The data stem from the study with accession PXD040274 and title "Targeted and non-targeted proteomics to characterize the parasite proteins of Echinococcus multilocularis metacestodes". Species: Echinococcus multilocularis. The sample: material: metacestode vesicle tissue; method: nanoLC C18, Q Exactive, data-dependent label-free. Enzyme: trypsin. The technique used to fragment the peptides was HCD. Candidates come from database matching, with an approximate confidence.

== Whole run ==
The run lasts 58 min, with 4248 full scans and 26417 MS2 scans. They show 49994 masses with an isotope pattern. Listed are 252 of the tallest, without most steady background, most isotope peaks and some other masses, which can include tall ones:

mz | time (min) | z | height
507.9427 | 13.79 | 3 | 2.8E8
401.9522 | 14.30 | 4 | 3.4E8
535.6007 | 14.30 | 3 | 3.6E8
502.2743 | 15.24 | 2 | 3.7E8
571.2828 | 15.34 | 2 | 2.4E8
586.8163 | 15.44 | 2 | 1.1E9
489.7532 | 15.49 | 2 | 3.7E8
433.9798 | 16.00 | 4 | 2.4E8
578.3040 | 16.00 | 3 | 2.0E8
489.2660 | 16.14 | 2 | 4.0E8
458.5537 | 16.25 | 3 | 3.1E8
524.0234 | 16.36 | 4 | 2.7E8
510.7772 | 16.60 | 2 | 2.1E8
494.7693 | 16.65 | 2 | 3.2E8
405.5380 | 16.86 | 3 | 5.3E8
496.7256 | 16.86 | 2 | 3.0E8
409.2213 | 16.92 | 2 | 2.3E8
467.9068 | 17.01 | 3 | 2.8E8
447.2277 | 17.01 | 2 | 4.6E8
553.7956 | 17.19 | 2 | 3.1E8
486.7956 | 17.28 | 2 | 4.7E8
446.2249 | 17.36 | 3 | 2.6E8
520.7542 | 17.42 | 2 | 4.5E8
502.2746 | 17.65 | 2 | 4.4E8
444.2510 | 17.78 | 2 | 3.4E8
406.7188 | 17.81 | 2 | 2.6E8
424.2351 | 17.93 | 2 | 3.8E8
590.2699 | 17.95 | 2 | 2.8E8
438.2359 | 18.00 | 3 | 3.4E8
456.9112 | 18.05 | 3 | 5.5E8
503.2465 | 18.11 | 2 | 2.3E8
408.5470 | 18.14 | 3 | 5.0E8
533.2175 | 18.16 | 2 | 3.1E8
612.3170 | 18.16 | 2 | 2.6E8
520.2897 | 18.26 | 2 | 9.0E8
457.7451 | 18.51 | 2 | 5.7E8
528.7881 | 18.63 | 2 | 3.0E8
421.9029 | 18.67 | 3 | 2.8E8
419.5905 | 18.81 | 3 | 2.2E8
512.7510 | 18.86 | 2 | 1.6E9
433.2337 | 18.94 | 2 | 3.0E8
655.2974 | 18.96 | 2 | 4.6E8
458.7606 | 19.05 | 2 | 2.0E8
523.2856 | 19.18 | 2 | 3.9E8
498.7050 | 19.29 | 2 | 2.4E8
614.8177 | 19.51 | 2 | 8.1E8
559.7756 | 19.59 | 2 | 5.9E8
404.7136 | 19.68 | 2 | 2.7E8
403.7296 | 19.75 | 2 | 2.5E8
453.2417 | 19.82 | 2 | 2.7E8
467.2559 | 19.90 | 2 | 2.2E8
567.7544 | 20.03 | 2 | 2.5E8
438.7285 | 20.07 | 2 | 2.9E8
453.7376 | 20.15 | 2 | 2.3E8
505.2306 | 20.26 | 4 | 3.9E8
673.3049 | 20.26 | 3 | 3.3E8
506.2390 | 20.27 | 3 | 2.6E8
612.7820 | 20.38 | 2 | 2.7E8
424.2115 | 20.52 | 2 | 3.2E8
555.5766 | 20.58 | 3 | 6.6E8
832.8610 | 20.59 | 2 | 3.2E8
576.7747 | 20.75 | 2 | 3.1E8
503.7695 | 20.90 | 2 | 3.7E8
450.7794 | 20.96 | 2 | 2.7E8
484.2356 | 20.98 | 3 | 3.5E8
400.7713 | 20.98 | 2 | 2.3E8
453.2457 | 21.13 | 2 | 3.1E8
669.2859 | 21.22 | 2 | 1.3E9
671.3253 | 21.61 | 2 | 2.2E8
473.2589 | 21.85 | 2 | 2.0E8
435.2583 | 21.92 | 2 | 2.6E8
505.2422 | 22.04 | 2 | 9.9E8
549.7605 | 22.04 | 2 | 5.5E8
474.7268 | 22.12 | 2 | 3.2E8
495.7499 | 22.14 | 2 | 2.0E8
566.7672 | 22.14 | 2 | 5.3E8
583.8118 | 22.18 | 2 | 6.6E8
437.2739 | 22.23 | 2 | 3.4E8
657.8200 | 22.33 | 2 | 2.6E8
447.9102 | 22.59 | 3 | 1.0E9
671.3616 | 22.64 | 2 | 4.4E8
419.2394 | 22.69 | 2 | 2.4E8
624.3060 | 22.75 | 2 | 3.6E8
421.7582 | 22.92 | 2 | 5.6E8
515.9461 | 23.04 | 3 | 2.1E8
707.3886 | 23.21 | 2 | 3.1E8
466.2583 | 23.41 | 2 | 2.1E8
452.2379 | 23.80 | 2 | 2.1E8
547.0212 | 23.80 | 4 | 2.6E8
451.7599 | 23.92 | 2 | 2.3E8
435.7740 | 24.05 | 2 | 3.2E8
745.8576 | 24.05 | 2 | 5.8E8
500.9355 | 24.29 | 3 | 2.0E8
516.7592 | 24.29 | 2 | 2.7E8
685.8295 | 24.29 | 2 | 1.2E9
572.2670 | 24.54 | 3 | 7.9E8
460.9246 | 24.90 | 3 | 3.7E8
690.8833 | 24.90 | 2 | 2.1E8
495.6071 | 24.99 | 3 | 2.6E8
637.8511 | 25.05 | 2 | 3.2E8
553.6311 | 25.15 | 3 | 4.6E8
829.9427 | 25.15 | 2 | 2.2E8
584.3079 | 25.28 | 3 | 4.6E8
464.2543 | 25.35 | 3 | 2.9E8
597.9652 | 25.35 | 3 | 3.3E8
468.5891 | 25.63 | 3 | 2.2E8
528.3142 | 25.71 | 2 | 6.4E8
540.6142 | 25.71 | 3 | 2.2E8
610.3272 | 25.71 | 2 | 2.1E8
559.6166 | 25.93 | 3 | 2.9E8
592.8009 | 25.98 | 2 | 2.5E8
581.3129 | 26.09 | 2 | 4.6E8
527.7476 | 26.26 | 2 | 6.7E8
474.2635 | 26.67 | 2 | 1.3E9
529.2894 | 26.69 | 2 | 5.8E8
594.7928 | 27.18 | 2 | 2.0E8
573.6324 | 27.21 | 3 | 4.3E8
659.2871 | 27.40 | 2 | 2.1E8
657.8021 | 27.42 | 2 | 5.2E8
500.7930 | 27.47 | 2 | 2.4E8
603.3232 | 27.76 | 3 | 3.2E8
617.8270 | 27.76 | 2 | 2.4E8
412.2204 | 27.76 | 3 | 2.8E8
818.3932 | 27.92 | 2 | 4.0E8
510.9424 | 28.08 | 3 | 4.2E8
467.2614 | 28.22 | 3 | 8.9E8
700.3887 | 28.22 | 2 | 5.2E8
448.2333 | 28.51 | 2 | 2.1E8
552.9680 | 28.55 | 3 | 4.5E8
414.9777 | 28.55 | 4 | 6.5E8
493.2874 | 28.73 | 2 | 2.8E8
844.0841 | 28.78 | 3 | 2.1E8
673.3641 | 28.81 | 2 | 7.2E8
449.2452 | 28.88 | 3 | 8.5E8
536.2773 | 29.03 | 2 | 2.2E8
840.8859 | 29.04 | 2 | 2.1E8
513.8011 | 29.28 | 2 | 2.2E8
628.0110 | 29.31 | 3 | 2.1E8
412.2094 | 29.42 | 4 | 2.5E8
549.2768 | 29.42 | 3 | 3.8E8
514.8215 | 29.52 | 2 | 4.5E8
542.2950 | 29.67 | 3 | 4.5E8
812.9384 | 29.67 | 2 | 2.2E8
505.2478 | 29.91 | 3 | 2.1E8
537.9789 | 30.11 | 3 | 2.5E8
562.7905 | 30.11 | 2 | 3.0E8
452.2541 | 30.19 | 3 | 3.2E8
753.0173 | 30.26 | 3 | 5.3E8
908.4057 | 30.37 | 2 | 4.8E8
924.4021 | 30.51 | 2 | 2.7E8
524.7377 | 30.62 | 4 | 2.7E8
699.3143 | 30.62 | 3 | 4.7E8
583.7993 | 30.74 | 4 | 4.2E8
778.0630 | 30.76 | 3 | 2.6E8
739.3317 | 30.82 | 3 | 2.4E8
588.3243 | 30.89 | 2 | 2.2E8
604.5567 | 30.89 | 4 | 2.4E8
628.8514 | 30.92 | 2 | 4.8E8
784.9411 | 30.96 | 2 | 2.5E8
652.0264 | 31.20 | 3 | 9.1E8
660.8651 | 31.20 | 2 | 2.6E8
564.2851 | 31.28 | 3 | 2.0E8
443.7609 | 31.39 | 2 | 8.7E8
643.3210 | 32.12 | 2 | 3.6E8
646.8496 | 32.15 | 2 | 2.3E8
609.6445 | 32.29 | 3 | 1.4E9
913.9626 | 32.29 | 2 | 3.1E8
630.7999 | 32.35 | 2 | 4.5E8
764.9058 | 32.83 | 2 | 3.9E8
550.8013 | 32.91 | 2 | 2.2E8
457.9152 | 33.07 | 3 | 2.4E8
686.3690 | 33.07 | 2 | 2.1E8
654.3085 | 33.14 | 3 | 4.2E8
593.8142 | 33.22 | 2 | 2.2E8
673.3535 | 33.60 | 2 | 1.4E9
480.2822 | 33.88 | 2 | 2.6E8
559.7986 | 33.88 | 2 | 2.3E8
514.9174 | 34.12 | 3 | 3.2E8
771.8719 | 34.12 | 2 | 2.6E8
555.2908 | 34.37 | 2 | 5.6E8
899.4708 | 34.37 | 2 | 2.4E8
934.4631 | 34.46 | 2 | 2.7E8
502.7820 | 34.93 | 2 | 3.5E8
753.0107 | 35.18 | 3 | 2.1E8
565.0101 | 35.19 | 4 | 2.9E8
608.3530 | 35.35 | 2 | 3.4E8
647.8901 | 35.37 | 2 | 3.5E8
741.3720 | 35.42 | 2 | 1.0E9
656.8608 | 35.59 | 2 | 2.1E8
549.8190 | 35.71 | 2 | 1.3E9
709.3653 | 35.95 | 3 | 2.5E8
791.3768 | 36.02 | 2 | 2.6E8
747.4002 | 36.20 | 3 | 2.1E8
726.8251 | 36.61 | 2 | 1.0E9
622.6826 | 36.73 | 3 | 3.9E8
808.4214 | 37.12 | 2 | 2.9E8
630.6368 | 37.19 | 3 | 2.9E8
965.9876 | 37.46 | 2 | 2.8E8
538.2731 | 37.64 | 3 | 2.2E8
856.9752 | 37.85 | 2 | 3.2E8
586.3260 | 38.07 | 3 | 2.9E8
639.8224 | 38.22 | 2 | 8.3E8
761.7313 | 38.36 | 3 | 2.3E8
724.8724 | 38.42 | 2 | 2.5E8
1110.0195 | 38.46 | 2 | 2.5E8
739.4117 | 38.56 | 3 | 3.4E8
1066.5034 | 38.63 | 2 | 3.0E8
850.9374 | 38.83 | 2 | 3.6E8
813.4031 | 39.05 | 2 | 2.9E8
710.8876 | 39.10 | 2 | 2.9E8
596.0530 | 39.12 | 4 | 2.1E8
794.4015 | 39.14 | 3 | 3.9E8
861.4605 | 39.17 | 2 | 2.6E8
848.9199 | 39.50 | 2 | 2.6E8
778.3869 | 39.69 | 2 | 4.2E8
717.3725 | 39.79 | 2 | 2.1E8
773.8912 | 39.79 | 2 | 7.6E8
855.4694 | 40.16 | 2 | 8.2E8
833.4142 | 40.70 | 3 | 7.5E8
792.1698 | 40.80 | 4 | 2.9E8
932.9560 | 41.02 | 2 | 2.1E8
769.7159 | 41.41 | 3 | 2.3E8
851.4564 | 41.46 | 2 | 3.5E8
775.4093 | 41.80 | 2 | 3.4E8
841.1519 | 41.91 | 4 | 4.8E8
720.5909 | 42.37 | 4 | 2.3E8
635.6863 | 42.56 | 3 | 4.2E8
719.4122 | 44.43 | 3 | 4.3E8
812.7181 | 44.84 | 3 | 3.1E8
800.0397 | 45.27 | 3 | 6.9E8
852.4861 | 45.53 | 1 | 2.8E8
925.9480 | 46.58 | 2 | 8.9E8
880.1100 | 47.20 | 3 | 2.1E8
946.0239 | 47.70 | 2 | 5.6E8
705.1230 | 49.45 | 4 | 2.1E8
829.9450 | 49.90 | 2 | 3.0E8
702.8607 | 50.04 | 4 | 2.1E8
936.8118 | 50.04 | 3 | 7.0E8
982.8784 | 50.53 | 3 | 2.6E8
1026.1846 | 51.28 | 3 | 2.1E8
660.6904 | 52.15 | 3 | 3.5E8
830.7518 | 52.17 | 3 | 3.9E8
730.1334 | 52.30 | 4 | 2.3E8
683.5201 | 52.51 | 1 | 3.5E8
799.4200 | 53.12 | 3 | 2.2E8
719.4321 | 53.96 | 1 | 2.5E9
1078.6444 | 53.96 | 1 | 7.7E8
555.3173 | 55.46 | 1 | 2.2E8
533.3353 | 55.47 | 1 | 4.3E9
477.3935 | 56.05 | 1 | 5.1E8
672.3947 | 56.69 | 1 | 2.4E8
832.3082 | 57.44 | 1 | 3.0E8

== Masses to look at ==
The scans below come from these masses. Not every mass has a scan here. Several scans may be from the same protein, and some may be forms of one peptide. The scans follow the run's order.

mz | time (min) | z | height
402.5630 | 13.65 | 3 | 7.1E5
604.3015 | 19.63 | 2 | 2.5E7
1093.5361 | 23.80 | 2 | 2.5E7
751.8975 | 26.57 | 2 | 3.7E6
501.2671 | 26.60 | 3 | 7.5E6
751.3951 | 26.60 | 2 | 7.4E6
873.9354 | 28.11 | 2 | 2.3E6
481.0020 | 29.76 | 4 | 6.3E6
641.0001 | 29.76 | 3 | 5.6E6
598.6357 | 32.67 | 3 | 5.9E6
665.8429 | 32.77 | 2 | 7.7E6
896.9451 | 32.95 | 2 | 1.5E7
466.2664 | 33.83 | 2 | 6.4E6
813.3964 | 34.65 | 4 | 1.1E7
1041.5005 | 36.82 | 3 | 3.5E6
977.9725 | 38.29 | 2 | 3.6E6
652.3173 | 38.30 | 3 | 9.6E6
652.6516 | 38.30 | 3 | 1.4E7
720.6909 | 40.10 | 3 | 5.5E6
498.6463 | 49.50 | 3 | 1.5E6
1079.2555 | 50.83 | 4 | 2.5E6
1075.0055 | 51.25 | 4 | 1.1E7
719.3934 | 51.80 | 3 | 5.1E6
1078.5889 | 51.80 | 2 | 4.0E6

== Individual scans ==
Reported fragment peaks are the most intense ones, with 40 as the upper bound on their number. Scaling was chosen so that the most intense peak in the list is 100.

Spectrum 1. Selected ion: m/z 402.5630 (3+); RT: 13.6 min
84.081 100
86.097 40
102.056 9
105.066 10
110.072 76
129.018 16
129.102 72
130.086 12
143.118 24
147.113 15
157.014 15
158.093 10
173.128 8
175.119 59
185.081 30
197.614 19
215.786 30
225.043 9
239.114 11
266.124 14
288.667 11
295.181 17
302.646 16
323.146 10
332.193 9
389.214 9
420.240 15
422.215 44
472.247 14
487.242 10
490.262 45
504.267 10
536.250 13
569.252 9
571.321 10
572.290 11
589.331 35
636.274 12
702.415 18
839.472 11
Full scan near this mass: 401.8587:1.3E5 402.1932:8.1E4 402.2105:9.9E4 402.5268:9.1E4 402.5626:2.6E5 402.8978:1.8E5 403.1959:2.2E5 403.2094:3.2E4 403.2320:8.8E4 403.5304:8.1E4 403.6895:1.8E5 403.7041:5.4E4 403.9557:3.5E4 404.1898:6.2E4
What each peak is: 175.119 y1, 389.214 y3, 490.262 y4, 589.331 y5, 702.415 y6, 839.472 y7, 420.240 y7 2+, 504.267 b4, 158.093 y1-NH3, 472.247 y4-H2O, 571.321 y5-H2O, 487.242 b4-NH3, 84.081 Imm-K-NH3, 86.097 Imm-L/I, 110.072 Imm-H
First choice: KTHHLVTVDR [confident, 99%]
Protein: Pyruvate dehydrogenase E1 component subunit beta (EmuJ_000956200, A0A068YHS6)

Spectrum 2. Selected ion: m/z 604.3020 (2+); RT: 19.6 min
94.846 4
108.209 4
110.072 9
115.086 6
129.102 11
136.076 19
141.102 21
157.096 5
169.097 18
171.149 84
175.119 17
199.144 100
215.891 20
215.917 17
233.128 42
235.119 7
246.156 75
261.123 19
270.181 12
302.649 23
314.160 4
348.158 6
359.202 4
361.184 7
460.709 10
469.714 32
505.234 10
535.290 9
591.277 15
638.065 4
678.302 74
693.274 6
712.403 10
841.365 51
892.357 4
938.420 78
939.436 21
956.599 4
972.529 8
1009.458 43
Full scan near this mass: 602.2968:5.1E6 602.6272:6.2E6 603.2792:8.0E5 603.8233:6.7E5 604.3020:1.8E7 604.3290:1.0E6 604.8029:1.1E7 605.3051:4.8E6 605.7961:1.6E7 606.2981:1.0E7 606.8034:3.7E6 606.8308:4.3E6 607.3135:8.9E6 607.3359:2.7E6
What each peak is: 175.119 y1, 246.156 y2, 361.184 y3, 591.277 y5, 678.302 y6, 841.365 y7, 938.420 y8, 469.714 y8 2+, 1009.458 y9, 505.234 y9 2+, 199.144 b2, 270.181 b3, 460.709 y8-H2O 2+, 171.149 a2, 141.102 internal AP-CO, 169.097 internal AP, 233.128 internal PY-CO, 261.123 internal PY, 348.158 internal PYS, 693.274 internal PYSTED, 136.076 Imm-Y
First choice: VVAPYSTEDAR [confident, 99%]
Protein: Pyruvate dehydrogenase E1 component subunit beta (EmuJ_000956200, A0A068YHS6)

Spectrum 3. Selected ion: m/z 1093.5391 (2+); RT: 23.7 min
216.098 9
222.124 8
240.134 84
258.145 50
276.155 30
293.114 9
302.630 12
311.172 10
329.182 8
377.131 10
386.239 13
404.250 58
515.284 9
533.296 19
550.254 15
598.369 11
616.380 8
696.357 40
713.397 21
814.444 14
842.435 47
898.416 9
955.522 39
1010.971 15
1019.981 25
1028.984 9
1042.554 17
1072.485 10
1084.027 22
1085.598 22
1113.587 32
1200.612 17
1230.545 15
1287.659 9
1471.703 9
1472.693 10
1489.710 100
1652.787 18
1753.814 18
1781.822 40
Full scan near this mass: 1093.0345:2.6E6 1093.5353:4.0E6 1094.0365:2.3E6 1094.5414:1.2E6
What each peak is: none
First choice: not identified

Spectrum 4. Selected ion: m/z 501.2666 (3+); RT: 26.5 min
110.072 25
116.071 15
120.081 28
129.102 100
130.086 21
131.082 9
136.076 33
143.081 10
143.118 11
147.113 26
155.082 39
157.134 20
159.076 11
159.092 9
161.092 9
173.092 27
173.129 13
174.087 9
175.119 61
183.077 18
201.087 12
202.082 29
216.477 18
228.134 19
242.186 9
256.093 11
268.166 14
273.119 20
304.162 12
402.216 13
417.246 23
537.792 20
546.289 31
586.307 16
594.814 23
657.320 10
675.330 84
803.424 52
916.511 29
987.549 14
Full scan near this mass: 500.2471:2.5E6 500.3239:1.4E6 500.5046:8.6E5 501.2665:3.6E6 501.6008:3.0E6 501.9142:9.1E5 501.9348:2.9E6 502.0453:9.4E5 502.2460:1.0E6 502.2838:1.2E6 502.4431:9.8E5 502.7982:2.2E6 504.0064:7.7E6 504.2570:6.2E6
What each peak is: 175.119 y1, 304.162 y2, 417.246 y3, 546.289 y4, 675.330 y5, 803.424 y6, 402.216 y6 2+, 916.511 y7, 987.549 y8, 537.792 y9 2+, 594.814 y10 2+, 201.087 b2, 657.320 y5-H2O, 586.307 y10-NH3 2+, 183.077 b2-H2O, 173.092 a2, 131.082 internal SA-CO, 159.076 internal SA, 174.087 internal NS-CO, 202.082 internal NS, 228.134 internal IN, 242.186 internal LK, 273.119 internal NSA
First choice: EAINSALKEEIER [confident, 99%]
Protein: Pyruvate dehydrogenase E1 component subunit beta (EmuJ_000956200, A0A068YHS6)

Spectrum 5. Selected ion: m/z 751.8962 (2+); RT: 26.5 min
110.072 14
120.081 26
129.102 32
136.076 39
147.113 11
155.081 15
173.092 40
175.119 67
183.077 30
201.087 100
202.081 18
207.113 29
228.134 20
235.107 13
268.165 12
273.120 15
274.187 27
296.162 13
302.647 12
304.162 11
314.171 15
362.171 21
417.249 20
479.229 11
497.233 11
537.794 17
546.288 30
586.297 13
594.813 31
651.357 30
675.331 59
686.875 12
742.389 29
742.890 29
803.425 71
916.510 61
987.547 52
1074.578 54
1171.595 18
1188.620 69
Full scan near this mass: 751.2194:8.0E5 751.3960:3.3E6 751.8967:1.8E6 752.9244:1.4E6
What each peak is: 175.119 y1, 304.162 y2, 417.249 y3, 546.288 y4, 675.331 y5, 803.425 y6, 916.510 y7, 987.547 y8, 1074.578 y9, 537.794 y9 2+, 1188.620 y10, 594.813 y10 2+, 651.357 y11 2+, 686.875 y12 2+, 201.087 b2, 314.171 b3, 1171.595 y10-NH3, 586.297 y10-NH3 2+, 183.077 b2-H2O, 296.162 b3-H2O, 497.233 b5-H2O, 173.092 a2, 742.389 precursor-H2O 2+, 742.890 precursor-NH3 2+, 202.081 internal NS, 228.134 internal IN, 273.120 internal NSA
First choice: EAINSALKEEIER picked at isotope +1 [confident, 99%]
Protein: Pyruvate dehydrogenase E1 component subunit beta (EmuJ_000956200, A0A068YHS6)

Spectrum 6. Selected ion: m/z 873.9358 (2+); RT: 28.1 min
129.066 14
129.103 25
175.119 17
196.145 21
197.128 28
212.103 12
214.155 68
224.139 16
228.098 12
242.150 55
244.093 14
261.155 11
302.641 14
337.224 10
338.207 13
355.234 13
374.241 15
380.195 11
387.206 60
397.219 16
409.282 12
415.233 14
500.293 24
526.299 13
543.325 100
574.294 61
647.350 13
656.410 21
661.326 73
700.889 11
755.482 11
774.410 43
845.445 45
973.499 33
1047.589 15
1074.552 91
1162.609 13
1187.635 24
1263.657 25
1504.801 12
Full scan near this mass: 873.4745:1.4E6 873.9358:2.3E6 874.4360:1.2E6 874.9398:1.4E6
What each peak is: 175.119 y1, 574.294 y5, 661.326 y6, 774.410 y7, 845.445 y8, 973.499 y9, 1074.552 y10, 1187.635 y11, 228.098 b3-H2O
First choice: GTSADQITQALSPTNSR [confident, 99%]
Protein: Estrogen regulated protein EP45 (serpin3Emu, A0A068YBJ6)
Further peaks fit a co-eluting peptide: QILQTDYEVLPNGKK [z=2] - 242.150 b2, 355.234 b3, 543.325 y5, 656.410 y6, 755.482 y7, 1047.589 y9, 1162.609 y10, 1263.657 y11, 1504.801 y13

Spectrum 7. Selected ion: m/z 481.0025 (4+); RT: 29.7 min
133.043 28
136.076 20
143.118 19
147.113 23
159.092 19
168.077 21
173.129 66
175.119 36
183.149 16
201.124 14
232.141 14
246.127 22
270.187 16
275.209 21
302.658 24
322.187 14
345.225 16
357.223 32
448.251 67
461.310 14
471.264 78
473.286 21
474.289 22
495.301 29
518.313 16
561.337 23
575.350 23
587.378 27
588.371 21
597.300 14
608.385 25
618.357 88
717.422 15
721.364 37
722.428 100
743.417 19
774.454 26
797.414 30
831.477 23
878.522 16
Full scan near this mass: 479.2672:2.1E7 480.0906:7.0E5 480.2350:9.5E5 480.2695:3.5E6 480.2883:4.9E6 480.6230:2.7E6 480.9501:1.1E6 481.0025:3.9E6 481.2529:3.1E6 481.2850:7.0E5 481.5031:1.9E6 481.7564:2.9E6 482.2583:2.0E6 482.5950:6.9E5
What each peak is: 147.113 y1, 275.209 y2, 461.310 y4, 575.350 y5, 722.428 y6, 201.124 b2, 357.223 b3, 797.414 b7, 173.129 a2, 133.043 Imm-C(cam)
First choice: SLRPIDDEC[Carbamidomethyl]IFNSVKK [confident, 99%]
Protein: Pyruvate dehydrogenase E1 component subunit beta (EmuJ_000956200, A0A068YHS6)

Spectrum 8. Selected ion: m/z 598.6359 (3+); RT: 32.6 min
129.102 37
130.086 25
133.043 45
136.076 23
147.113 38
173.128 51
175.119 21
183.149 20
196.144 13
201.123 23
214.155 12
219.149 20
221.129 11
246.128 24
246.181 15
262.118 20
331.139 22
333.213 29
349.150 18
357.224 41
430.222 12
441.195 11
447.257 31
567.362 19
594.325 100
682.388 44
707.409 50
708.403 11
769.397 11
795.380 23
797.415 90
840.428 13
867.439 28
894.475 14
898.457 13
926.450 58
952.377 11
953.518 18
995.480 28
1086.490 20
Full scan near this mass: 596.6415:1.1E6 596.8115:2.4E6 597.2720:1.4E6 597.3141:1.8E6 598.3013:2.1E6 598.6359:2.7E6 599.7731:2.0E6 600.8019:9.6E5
What each peak is: 147.113 y1, 246.181 y2, 333.213 y3, 447.257 y4, 594.325 y5, 707.409 y6, 867.439 y7, 201.123 b2, 357.224 b3, 567.362 b5, 682.388 b6, 797.415 b7, 926.450 b8, 1086.490 b9, 129.102 y1-H2O, 130.086 y1-NH3, 173.128 a2, 898.457 a8, 262.118 internal FN, 331.139 internal FNS-H2O, 349.150 internal FNS, 441.195 internal PIDD, 133.043 Imm-C(cam)
First choice: SLRPIDDEC[Carbamidomethyl]IFNSVK picked at isotope +1 [confident, 99%]
Protein: Pyruvate dehydrogenase E1 component subunit beta (EmuJ_000956200, A0A068YHS6)

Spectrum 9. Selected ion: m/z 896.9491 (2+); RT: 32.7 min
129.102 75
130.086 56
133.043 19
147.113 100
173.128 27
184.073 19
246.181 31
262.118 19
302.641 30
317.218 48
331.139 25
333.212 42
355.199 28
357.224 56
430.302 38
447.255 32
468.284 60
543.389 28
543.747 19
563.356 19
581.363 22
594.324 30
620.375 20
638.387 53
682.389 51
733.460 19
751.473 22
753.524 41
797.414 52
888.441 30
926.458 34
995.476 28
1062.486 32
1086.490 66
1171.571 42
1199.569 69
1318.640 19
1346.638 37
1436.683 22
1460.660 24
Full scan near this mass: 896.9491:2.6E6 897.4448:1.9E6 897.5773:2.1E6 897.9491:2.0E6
Against scan 7, the neutral mass is about 128.10 Da lighter. The peaks in common include that scan's b3, b7 and y1. Shifted by that mass: scan 7's y4 to 333.212 (y3 here), y5 to 447.255 (y4 here), y6 to 594.324 (y5 here).
What each peak is: 147.113 y1, 246.181 y2, 333.212 y3, 447.255 y4, 594.324 y5, 1436.683 y12, 357.224 b3, 682.389 b6, 797.414 b7, 926.458 b8, 1086.490 b9, 543.747 b9 2+, 1199.569 b10, 1346.638 b11, 129.102 y1-H2O, 130.086 y1-NH3, 173.128 a2, 1171.571 a10, 1318.640 a11, 888.441 precursor-NH3 2+, 262.118 internal FN, 133.043 Imm-C(cam)
First choice: SLRPIDDEC[Carbamidomethyl]IFNSVK [confident, 99%]
Protein: Pyruvate dehydrogenase E1 component subunit beta (EmuJ_000956200, A0A068YHS6)

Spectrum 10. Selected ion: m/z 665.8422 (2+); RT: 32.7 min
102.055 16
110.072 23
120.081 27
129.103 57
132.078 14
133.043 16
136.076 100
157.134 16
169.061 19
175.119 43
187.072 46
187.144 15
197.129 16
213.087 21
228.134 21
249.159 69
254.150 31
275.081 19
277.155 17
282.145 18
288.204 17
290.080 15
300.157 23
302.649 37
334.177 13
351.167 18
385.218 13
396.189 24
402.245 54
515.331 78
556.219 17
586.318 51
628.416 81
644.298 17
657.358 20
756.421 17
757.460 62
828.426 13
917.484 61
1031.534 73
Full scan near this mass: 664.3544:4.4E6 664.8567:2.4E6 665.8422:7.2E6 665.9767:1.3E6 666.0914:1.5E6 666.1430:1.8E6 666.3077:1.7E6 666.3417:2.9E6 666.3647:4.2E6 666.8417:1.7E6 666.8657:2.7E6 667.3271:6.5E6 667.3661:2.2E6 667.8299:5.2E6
What each peak is: 175.119 y1, 288.204 y2, 402.245 y3, 515.331 y4, 628.416 y5, 757.460 y6, 917.484 y7, 1031.534 y8, 187.072 b2, 300.157 b3, 385.218 y3-NH3, 169.061 b2-H2O, 282.145 b3-H2O, 396.189 b4-H2O, 556.219 b5-H2O, 102.055 a1, 228.134 internal IN, 275.081 internal NC[Carbamidomethyl], 290.080 internal C[Carbamidomethyl]E, 133.043 Imm-C(cam)
First choice: EGINC[Carbamidomethyl]EIINLR [confident, 99%]
Protein: Pyruvate dehydrogenase E1 component subunit beta (EmuJ_000956200, A0A068YHS6)

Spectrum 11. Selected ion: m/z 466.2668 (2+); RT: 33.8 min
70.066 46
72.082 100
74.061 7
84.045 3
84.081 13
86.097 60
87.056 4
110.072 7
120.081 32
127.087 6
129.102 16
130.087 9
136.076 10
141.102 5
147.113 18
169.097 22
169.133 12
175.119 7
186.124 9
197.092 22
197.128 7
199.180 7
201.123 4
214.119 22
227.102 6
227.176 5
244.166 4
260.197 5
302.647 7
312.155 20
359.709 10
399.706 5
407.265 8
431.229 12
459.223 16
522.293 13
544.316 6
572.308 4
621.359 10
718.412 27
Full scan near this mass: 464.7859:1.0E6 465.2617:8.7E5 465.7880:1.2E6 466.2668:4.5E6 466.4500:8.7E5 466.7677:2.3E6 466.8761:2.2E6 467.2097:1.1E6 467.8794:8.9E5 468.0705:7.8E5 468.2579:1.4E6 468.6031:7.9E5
What each peak is: 147.113 y1, 260.197 y2, 407.265 y3, 522.293 y4, 621.359 y5, 718.412 y6, 359.709 y6 2+, 214.119 b2, 129.102 y1-H2O, 130.087 y1-NH3, 197.092 b2-NH3, 186.124 a2, 169.133 internal PV-CO, 197.128 internal PV, 312.155 internal PVD, 459.223 internal PVDF, 572.308 internal PVDFL, 70.066 Imm-P, 72.082 Imm-V, 84.081 Imm-K-NH3, 86.097 Imm-L/I, 87.056 Imm-N, 120.081 Imm-F
First choice: VNPVDFLK [confident, 99%]
Protein: Estrogen regulated protein EP45 (serpin3Emu, A0A068YBJ6)

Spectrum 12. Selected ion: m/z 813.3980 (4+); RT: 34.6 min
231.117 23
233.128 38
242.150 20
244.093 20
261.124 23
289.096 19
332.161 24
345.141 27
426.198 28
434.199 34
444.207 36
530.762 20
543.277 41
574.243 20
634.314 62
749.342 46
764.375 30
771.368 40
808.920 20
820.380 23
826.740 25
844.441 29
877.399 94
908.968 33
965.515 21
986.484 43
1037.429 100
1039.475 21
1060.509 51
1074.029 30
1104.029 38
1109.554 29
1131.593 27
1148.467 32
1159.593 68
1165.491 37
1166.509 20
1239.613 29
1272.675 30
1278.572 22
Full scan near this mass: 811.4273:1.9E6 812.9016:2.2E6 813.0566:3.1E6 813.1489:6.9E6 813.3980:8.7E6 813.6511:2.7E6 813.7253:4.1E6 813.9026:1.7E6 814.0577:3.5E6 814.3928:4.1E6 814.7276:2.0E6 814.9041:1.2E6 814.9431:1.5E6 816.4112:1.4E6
What each peak is: 808.920 y15 2+, 844.441 y16 2+, 908.968 y17 2+, 965.515 y18 2+, 1074.029 y20 2+, 1109.554 y21 2+, 1239.613 y23 2+, 826.740 y23 3+, 444.207 b5, 543.277 b6, 771.368 b8, 426.198 b5-H2O, 1278.572 b25-H2O 2+, 244.093 internal GAD, 289.096 internal AGC[Carbamidomethyl], 332.161 internal PYA, 345.141 internal TGAD
First choice: VTGADVPMPYAGC[Carbamidomethyl]LEAAC[Carbamidomethyl]TSHASNIVTTVKK picked at isotope +2 [fairly confident, 90%]
Protein: Pyruvate dehydrogenase E1 component subunit beta (EmuJ_000956200, A0A068YHS6)

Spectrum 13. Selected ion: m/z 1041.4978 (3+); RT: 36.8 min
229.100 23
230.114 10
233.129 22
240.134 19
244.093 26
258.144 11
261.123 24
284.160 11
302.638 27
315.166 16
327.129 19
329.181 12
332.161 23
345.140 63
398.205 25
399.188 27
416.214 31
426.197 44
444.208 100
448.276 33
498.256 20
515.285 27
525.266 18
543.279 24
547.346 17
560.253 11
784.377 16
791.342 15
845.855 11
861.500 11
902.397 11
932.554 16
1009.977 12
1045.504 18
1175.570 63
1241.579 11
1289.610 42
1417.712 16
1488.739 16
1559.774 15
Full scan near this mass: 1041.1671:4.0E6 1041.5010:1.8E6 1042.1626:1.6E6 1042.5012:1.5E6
What each peak is: 448.276 y4, 547.346 y5, 861.500 y8, 932.554 y9, 1417.712 y13, 1488.739 y14, 1559.774 y15, 1009.977 y19 2+, 1045.504 y20 2+, 1175.570 y22 2+, 1289.610 y24 2+, 258.144 b3, 329.181 b4, 444.208 b5, 543.279 b6, 240.134 b3-H2O, 426.197 b5-H2O, 525.266 b6-H2O, 416.214 a5, 515.285 a6, 229.100 internal PM, 230.114 internal TGA, 233.129 internal PY-CO, 244.093 internal GAD, 261.123 internal PY, 315.166 internal SNI, 332.161 internal PYA, 345.140 internal TGAD, 560.253 internal PMPYA
First choice: VTGADVPMPYAGC[Carbamidomethyl]LEAAC[Carbamidomethyl]TSHASNIVTTVK picked at isotope +2 [fairly confident, 90%]
Protein: Pyruvate dehydrogenase E1 component subunit beta (EmuJ_000956200, A0A068YHS6)

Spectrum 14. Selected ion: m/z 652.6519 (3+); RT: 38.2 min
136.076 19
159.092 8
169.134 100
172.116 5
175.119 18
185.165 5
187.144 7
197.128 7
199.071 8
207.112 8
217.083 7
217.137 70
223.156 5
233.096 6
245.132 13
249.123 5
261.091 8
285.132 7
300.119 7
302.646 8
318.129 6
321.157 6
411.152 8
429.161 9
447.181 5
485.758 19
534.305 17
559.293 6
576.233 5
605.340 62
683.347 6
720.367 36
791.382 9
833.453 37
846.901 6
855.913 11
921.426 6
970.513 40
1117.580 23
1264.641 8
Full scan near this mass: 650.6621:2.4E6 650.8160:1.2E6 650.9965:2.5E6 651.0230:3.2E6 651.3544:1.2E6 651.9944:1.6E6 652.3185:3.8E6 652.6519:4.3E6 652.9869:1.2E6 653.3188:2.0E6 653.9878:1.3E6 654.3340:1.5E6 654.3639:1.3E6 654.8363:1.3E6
What each peak is: 175.119 y1, 534.305 y4, 605.340 y5, 720.367 y6, 833.453 y7, 970.513 y8, 485.758 y8 2+, 1117.580 y9, 559.293 y9 2+, 1264.641 y10, 683.347 y11 2+, 791.382 y13 2+, 855.913 y14 2+, 921.426 y15 2+, 245.132 b2, 321.157 y2-NH3, 846.901 y14-H2O 2+, 217.137 a2, 169.134 internal PV-CO, 197.128 internal PV, 199.071 internal ES-H2O, 217.083 internal ES, 233.096 internal ME-CO, 249.123 internal TF, 261.091 internal ME, 285.132 internal FH, 300.119 internal SET-H2O, 318.129 internal SET, 136.076 Imm-Y
First choice: IMESETFFHLDAPVYR picked at isotope +1 [confident, 99%]
Protein: Pyruvate dehydrogenase E1 component subunit beta (EmuJ_000956200, A0A068YHS6)

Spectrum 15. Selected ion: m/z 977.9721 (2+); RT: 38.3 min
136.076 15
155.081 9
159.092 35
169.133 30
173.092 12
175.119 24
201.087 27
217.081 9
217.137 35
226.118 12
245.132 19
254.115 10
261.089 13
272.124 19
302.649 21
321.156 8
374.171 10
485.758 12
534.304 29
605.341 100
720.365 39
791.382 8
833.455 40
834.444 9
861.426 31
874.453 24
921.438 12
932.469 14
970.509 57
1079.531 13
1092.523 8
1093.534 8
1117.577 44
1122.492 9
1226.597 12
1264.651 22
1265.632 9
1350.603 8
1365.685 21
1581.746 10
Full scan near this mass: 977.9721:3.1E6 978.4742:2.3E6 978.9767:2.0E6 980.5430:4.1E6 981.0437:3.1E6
What each peak is: 175.119 y1, 534.304 y4, 605.341 y5, 720.365 y6, 833.455 y7, 970.509 y8, 485.758 y8 2+, 1117.577 y9, 1264.651 y10, 1365.685 y11, 791.382 y13 2+, 245.132 b2, 374.171 b3, 1122.492 b9, 1350.603 b11, 321.156 y2-NH3, 217.137 a2, 217.081 internal ES, 261.089 internal ME, 136.076 Imm-Y
First choice: IMESETFFHLDAPVYR [confident, 99%]
Protein: Pyruvate dehydrogenase E1 component subunit beta (EmuJ_000956200, A0A068YHS6)

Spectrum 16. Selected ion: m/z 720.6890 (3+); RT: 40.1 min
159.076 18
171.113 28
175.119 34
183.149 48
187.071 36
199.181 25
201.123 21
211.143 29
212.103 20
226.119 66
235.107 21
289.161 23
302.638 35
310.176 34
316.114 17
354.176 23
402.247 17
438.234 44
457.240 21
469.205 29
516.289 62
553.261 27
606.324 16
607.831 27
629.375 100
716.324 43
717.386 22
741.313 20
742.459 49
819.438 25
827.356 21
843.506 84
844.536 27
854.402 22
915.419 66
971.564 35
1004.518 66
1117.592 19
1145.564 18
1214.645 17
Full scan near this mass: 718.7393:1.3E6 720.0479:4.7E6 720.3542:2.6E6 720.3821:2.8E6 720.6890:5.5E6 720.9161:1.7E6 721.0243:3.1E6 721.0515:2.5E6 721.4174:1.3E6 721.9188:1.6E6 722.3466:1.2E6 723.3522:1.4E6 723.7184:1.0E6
What each peak is: 310.176 y2, 438.234 y4, 553.261 y5, 716.324 y6, 915.419 y8, 457.240 b4, 717.386 b6, 827.356 y7-NH3, 226.119 b2-H2O, 316.114 internal GEE
First choice: DKNVFILGEEVAQYDGAYK picked at isotope +1 [fairly confident, 90%]
Protein: Pyruvate dehydrogenase E1 component subunit beta (EmuJ_000956200, A0A068YHS6)

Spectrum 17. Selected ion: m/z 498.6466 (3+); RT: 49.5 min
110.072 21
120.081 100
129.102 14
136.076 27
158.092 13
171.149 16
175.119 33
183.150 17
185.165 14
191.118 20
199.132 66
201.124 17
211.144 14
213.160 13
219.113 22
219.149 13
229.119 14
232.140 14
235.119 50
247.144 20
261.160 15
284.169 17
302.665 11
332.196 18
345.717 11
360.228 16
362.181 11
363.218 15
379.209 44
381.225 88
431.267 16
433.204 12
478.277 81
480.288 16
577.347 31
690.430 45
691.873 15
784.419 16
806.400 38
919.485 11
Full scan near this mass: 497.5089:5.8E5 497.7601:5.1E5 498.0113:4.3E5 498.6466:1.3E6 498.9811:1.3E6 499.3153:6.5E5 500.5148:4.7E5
What each peak is: 284.169 y2, 381.225 y3, 191.118 y3 2+, 480.288 y4, 690.430 y6, 345.717 y6 2+, 219.113 b2, 332.196 b3, 431.267 b4, 129.102 y1-H2O, 232.140 y4-NH3 2+, 360.228 internal IVF, 110.072 Imm-H, 120.081 Imm-F
First choice: FAIVFLLPLVPHK [confident, 99%]
Protein: Estrogen regulated protein EP45 (serpin3Emu, A0A068YBJ6)

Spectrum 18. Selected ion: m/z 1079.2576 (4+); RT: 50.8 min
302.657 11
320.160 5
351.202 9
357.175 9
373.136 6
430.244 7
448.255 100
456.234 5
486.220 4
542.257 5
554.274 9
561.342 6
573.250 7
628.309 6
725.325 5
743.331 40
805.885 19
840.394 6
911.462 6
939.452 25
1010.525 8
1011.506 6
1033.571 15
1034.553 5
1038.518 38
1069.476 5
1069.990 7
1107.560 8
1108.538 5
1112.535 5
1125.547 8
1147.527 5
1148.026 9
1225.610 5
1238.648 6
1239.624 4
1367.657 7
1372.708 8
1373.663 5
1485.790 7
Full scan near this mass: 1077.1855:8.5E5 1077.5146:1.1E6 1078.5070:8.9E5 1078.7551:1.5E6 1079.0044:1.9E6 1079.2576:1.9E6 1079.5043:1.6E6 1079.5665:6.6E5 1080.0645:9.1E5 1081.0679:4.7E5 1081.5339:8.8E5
What each peak is: 351.202 y3, 448.255 y4, 561.342 y5, 1033.571 y9, 1372.708 y12, 1069.476 y19 2+, 1147.527 y21 2+, 628.309 b6, 743.331 b7, 840.394 b8, 939.452 b9, 1038.518 b10, 1125.547 b11, 1238.648 b12, 805.885 b15 2+, 430.244 y4-H2O, 725.325 b7-H2O, 1108.538 b11-NH3, 554.274 b11-H2O 2+, 911.462 a9, 1010.525 a10, 320.160 internal YGV, 357.175 internal LEN, 373.136 internal ENE, 486.220 internal LENE, 1148.026 y21 2+ isotope
First choice: AGIRDDDPVVSLENELMYGVAM[Oxidation]DTSDEAMHPDFLIPFGK picked at isotope +3 [leaning, 70%]; alternatively AGIRDDDPVVSLENELMYGVAMDTSDEAM[Oxidation]HPDFLIPFGK picked at isotope +3 [doubtful, 15%]; alternatively something else [doubtful, 15%]
Protein: Pyruvate dehydrogenase E1 component subunit beta (EmuJ_000956200, A0A068YHS6)

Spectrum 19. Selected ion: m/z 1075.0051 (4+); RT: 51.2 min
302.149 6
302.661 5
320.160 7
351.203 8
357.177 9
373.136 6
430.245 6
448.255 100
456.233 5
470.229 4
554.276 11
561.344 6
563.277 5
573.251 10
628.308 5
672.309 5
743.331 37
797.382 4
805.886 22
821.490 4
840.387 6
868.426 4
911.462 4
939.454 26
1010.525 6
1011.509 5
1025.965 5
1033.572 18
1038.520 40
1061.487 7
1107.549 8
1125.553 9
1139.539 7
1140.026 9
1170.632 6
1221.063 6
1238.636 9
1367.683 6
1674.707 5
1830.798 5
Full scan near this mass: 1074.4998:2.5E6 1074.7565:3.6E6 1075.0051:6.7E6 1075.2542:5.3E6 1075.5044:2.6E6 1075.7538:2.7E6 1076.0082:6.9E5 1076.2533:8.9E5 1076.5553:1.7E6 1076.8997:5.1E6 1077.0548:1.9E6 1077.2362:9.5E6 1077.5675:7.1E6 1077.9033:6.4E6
What each peak is: 351.203 y3, 448.255 y4, 561.344 y5, 821.490 y7, 1033.572 y9, 1170.632 y10, 1025.965 y18 2+, 1061.487 y19 2+, 1139.539 y21 2+, 1221.063 y22 2+, 628.308 b6, 743.331 b7, 840.387 b8, 939.454 b9, 470.229 b9 2+, 1038.520 b10, 1125.553 b11, 563.277 b11 2+, 1238.636 b12, 1367.683 b13, 805.886 b15 2+, 430.245 y4-H2O, 1107.549 b11-H2O, 554.276 b11-H2O 2+, 911.462 a9, 1010.525 a10, 302.149 internal PFG, 320.160 internal YGV, 357.177 internal LEN, 373.136 internal ENE
First choice: AGIRDDDPVVSLENELMYGVAMDTSDEAMHPDFLIPFGK picked at isotope +2 [confident, 98%]
Protein: Pyruvate dehydrogenase E1 component subunit beta (EmuJ_000956200, A0A068YHS6)

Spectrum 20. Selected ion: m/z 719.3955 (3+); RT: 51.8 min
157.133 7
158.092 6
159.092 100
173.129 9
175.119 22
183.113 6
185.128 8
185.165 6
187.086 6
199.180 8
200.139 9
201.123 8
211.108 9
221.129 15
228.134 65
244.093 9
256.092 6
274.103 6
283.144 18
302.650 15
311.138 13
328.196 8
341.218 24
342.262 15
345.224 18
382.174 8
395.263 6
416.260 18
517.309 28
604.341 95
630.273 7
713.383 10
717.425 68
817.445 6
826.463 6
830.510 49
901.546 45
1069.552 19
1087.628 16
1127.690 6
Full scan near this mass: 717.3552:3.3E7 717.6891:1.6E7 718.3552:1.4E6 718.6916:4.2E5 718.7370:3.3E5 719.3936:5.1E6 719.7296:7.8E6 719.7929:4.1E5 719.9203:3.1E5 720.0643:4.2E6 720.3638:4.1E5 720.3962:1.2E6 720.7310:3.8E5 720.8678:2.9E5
What each peak is: 175.119 y1, 345.224 y3, 416.260 y4, 517.309 y5, 604.341 y6, 717.425 y7, 830.510 y8, 901.546 y9, 1087.628 y10, 228.134 b2, 341.218 b3, 713.383 b7, 826.463 b8, 1069.552 b10, 158.092 y1-NH3, 328.196 y3-NH3, 211.108 b2-NH3, 200.139 a2, 157.133 internal AL-CO, 173.129 internal LS-CO, 183.113 internal LS-H2O, 185.128 internal AL, 201.123 internal LS, 244.093 internal NE, 256.092 internal DSA-H2O, 274.103 internal DSA, 159.092 Imm-W
First choice: INLVDSALNEWALLSTAGLR [confident, 99%]
Protein: Estrogen regulated protein EP45 (serpin3Emu, A0A068YBJ6)

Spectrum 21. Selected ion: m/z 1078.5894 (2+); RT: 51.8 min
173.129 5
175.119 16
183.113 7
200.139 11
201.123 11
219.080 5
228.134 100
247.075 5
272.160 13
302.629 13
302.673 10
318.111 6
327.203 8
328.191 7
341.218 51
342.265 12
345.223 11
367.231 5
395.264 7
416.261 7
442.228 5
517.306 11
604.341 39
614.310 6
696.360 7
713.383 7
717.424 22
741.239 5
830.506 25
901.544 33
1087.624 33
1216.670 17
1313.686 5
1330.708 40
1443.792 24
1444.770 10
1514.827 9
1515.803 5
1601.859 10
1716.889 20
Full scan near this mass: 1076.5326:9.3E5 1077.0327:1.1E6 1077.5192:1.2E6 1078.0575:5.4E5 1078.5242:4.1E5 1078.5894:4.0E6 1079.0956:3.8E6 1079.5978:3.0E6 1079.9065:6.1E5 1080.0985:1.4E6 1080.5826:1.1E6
Same neutral mass as scan 20, at another charge and at about the same time. Shared peaks include that scan's y3, y4, y5, y6, y7, y8, y9 and y10.
What each peak is: 175.119 y1, 345.223 y3, 416.261 y4, 517.306 y5, 604.341 y6, 717.424 y7, 830.506 y8, 901.544 y9, 1087.624 y10, 1216.670 y11, 1330.708 y12, 1443.792 y13, 1514.827 y14, 1601.859 y15, 1716.889 y16, 228.134 b2, 341.218 b3, 713.383 b7, 1313.686 y12-NH3, 696.360 b7-NH3, 200.139 a2, 173.129 internal LS-CO, 183.113 internal LS-H2O, 201.123 internal LS, 272.160 internal SAL, 327.203 internal NLV, 442.228 internal NLVD
First choice: INLVDSALNEWALLSTAGLR [confident, 99%]
Protein: Estrogen regulated protein EP45 (serpin3Emu, A0A068YBJ6)

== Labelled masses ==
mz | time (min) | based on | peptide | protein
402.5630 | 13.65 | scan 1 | KTHHLVTVDR | Pyruvate dehydrogenase E1 component subunit beta (A0A068YHS6)
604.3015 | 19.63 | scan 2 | VVAPYSTEDAR | Pyruvate dehydrogenase E1 component subunit beta (A0A068YHS6)
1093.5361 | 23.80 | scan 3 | not assigned | -
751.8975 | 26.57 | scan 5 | EAINSALKEEIER picked at isotope +1 | Pyruvate dehydrogenase E1 component subunit beta (A0A068YHS6)
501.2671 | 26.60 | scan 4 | EAINSALKEEIER | Pyruvate dehydrogenase E1 component subunit beta (A0A068YHS6)
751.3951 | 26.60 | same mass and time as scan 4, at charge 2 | EAINSALKEEIER | Pyruvate dehydrogenase E1 component subunit beta (A0A068YHS6)
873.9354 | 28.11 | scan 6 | GTSADQITQALSPTNSR | serpin3Emu
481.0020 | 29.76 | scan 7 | SLRPIDDEC[Carbamidomethyl]IFNSVKK | Pyruvate dehydrogenase E1 component subunit beta (A0A068YHS6)
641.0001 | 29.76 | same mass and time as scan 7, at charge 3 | SLRPIDDEC[Carbamidomethyl]IFNSVKK | Pyruvate dehydrogenase E1 component subunit beta (A0A068YHS6)
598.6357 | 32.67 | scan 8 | SLRPIDDEC[Carbamidomethyl]IFNSVK picked at isotope +1 | Pyruvate dehydrogenase E1 component subunit beta (A0A068YHS6)
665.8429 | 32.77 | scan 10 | EGINC[Carbamidomethyl]EIINLR | Pyruvate dehydrogenase E1 component subunit beta (A0A068YHS6)
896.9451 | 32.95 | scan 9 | SLRPIDDEC[Carbamidomethyl]IFNSVK | Pyruvate dehydrogenase E1 component subunit beta (A0A068YHS6)
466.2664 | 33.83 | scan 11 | VNPVDFLK | serpin3Emu
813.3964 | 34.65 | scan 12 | VTGADVPMPYAGC[Carbamidomethyl]LEAAC[Carbamidomethyl]TSHASNIVTTVKK picked at isotope +2 | Pyruvate dehydrogenase E1 component subunit beta (A0A068YHS6)
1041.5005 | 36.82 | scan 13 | VTGADVPMPYAGC[Carbamidomethyl]LEAAC[Carbamidomethyl]TSHASNIVTTVK picked at isotope +2 | Pyruvate dehydrogenase E1 component subunit beta (A0A068YHS6)
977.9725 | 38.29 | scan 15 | IMESETFFHLDAPVYR | Pyruvate dehydrogenase E1 component subunit beta (A0A068YHS6)
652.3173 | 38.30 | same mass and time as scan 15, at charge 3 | IMESETFFHLDAPVYR | Pyruvate dehydrogenase E1 component subunit beta (A0A068YHS6)
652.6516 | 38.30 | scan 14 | IMESETFFHLDAPVYR picked at isotope +1 | Pyruvate dehydrogenase E1 component subunit beta (A0A068YHS6)
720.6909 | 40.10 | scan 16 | DKNVFILGEEVAQYDGAYK picked at isotope +1 | Pyruvate dehydrogenase E1 component subunit beta (A0A068YHS6)
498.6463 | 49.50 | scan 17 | FAIVFLLPLVPHK | serpin3Emu
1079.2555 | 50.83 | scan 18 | AGIRDDDPVVSLENELMYGVAM[Oxidation]DTSDEAMHPDFLIPFGK picked at isotope +3 (site uncertain) | Pyruvate dehydrogenase E1 component subunit beta (A0A068YHS6)
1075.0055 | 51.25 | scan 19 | AGIRDDDPVVSLENELMYGVAMDTSDEAMHPDFLIPFGK picked at isotope +2 | Pyruvate dehydrogenase E1 component subunit beta (A0A068YHS6)
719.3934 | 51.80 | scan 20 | INLVDSALNEWALLSTAGLR | serpin3Emu
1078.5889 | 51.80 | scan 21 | INLVDSALNEWALLSTAGLR | serpin3Emu

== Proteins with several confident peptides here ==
- Scans 1, 2, 4, 5, 7, 8, 9, 10, 12, 13, 14, 15, 16, 18 and 19: 11 peptides of Pyruvate dehydrogenase E1 component subunit beta (EmuJ_000956200, A0A068YHS6). These scans cover residues 36-67, 173-183, 188-226, 258-293 and 308-354 of its 359 residues.
- Scans 6, 11, 17, 20 and 21: 4 peptides of Estrogen regulated protein EP45 (serpin3Emu, A0A068YBJ6). These scans cover residues 30-37, 81-97, 104-123 and 269-281 of its 451 residues.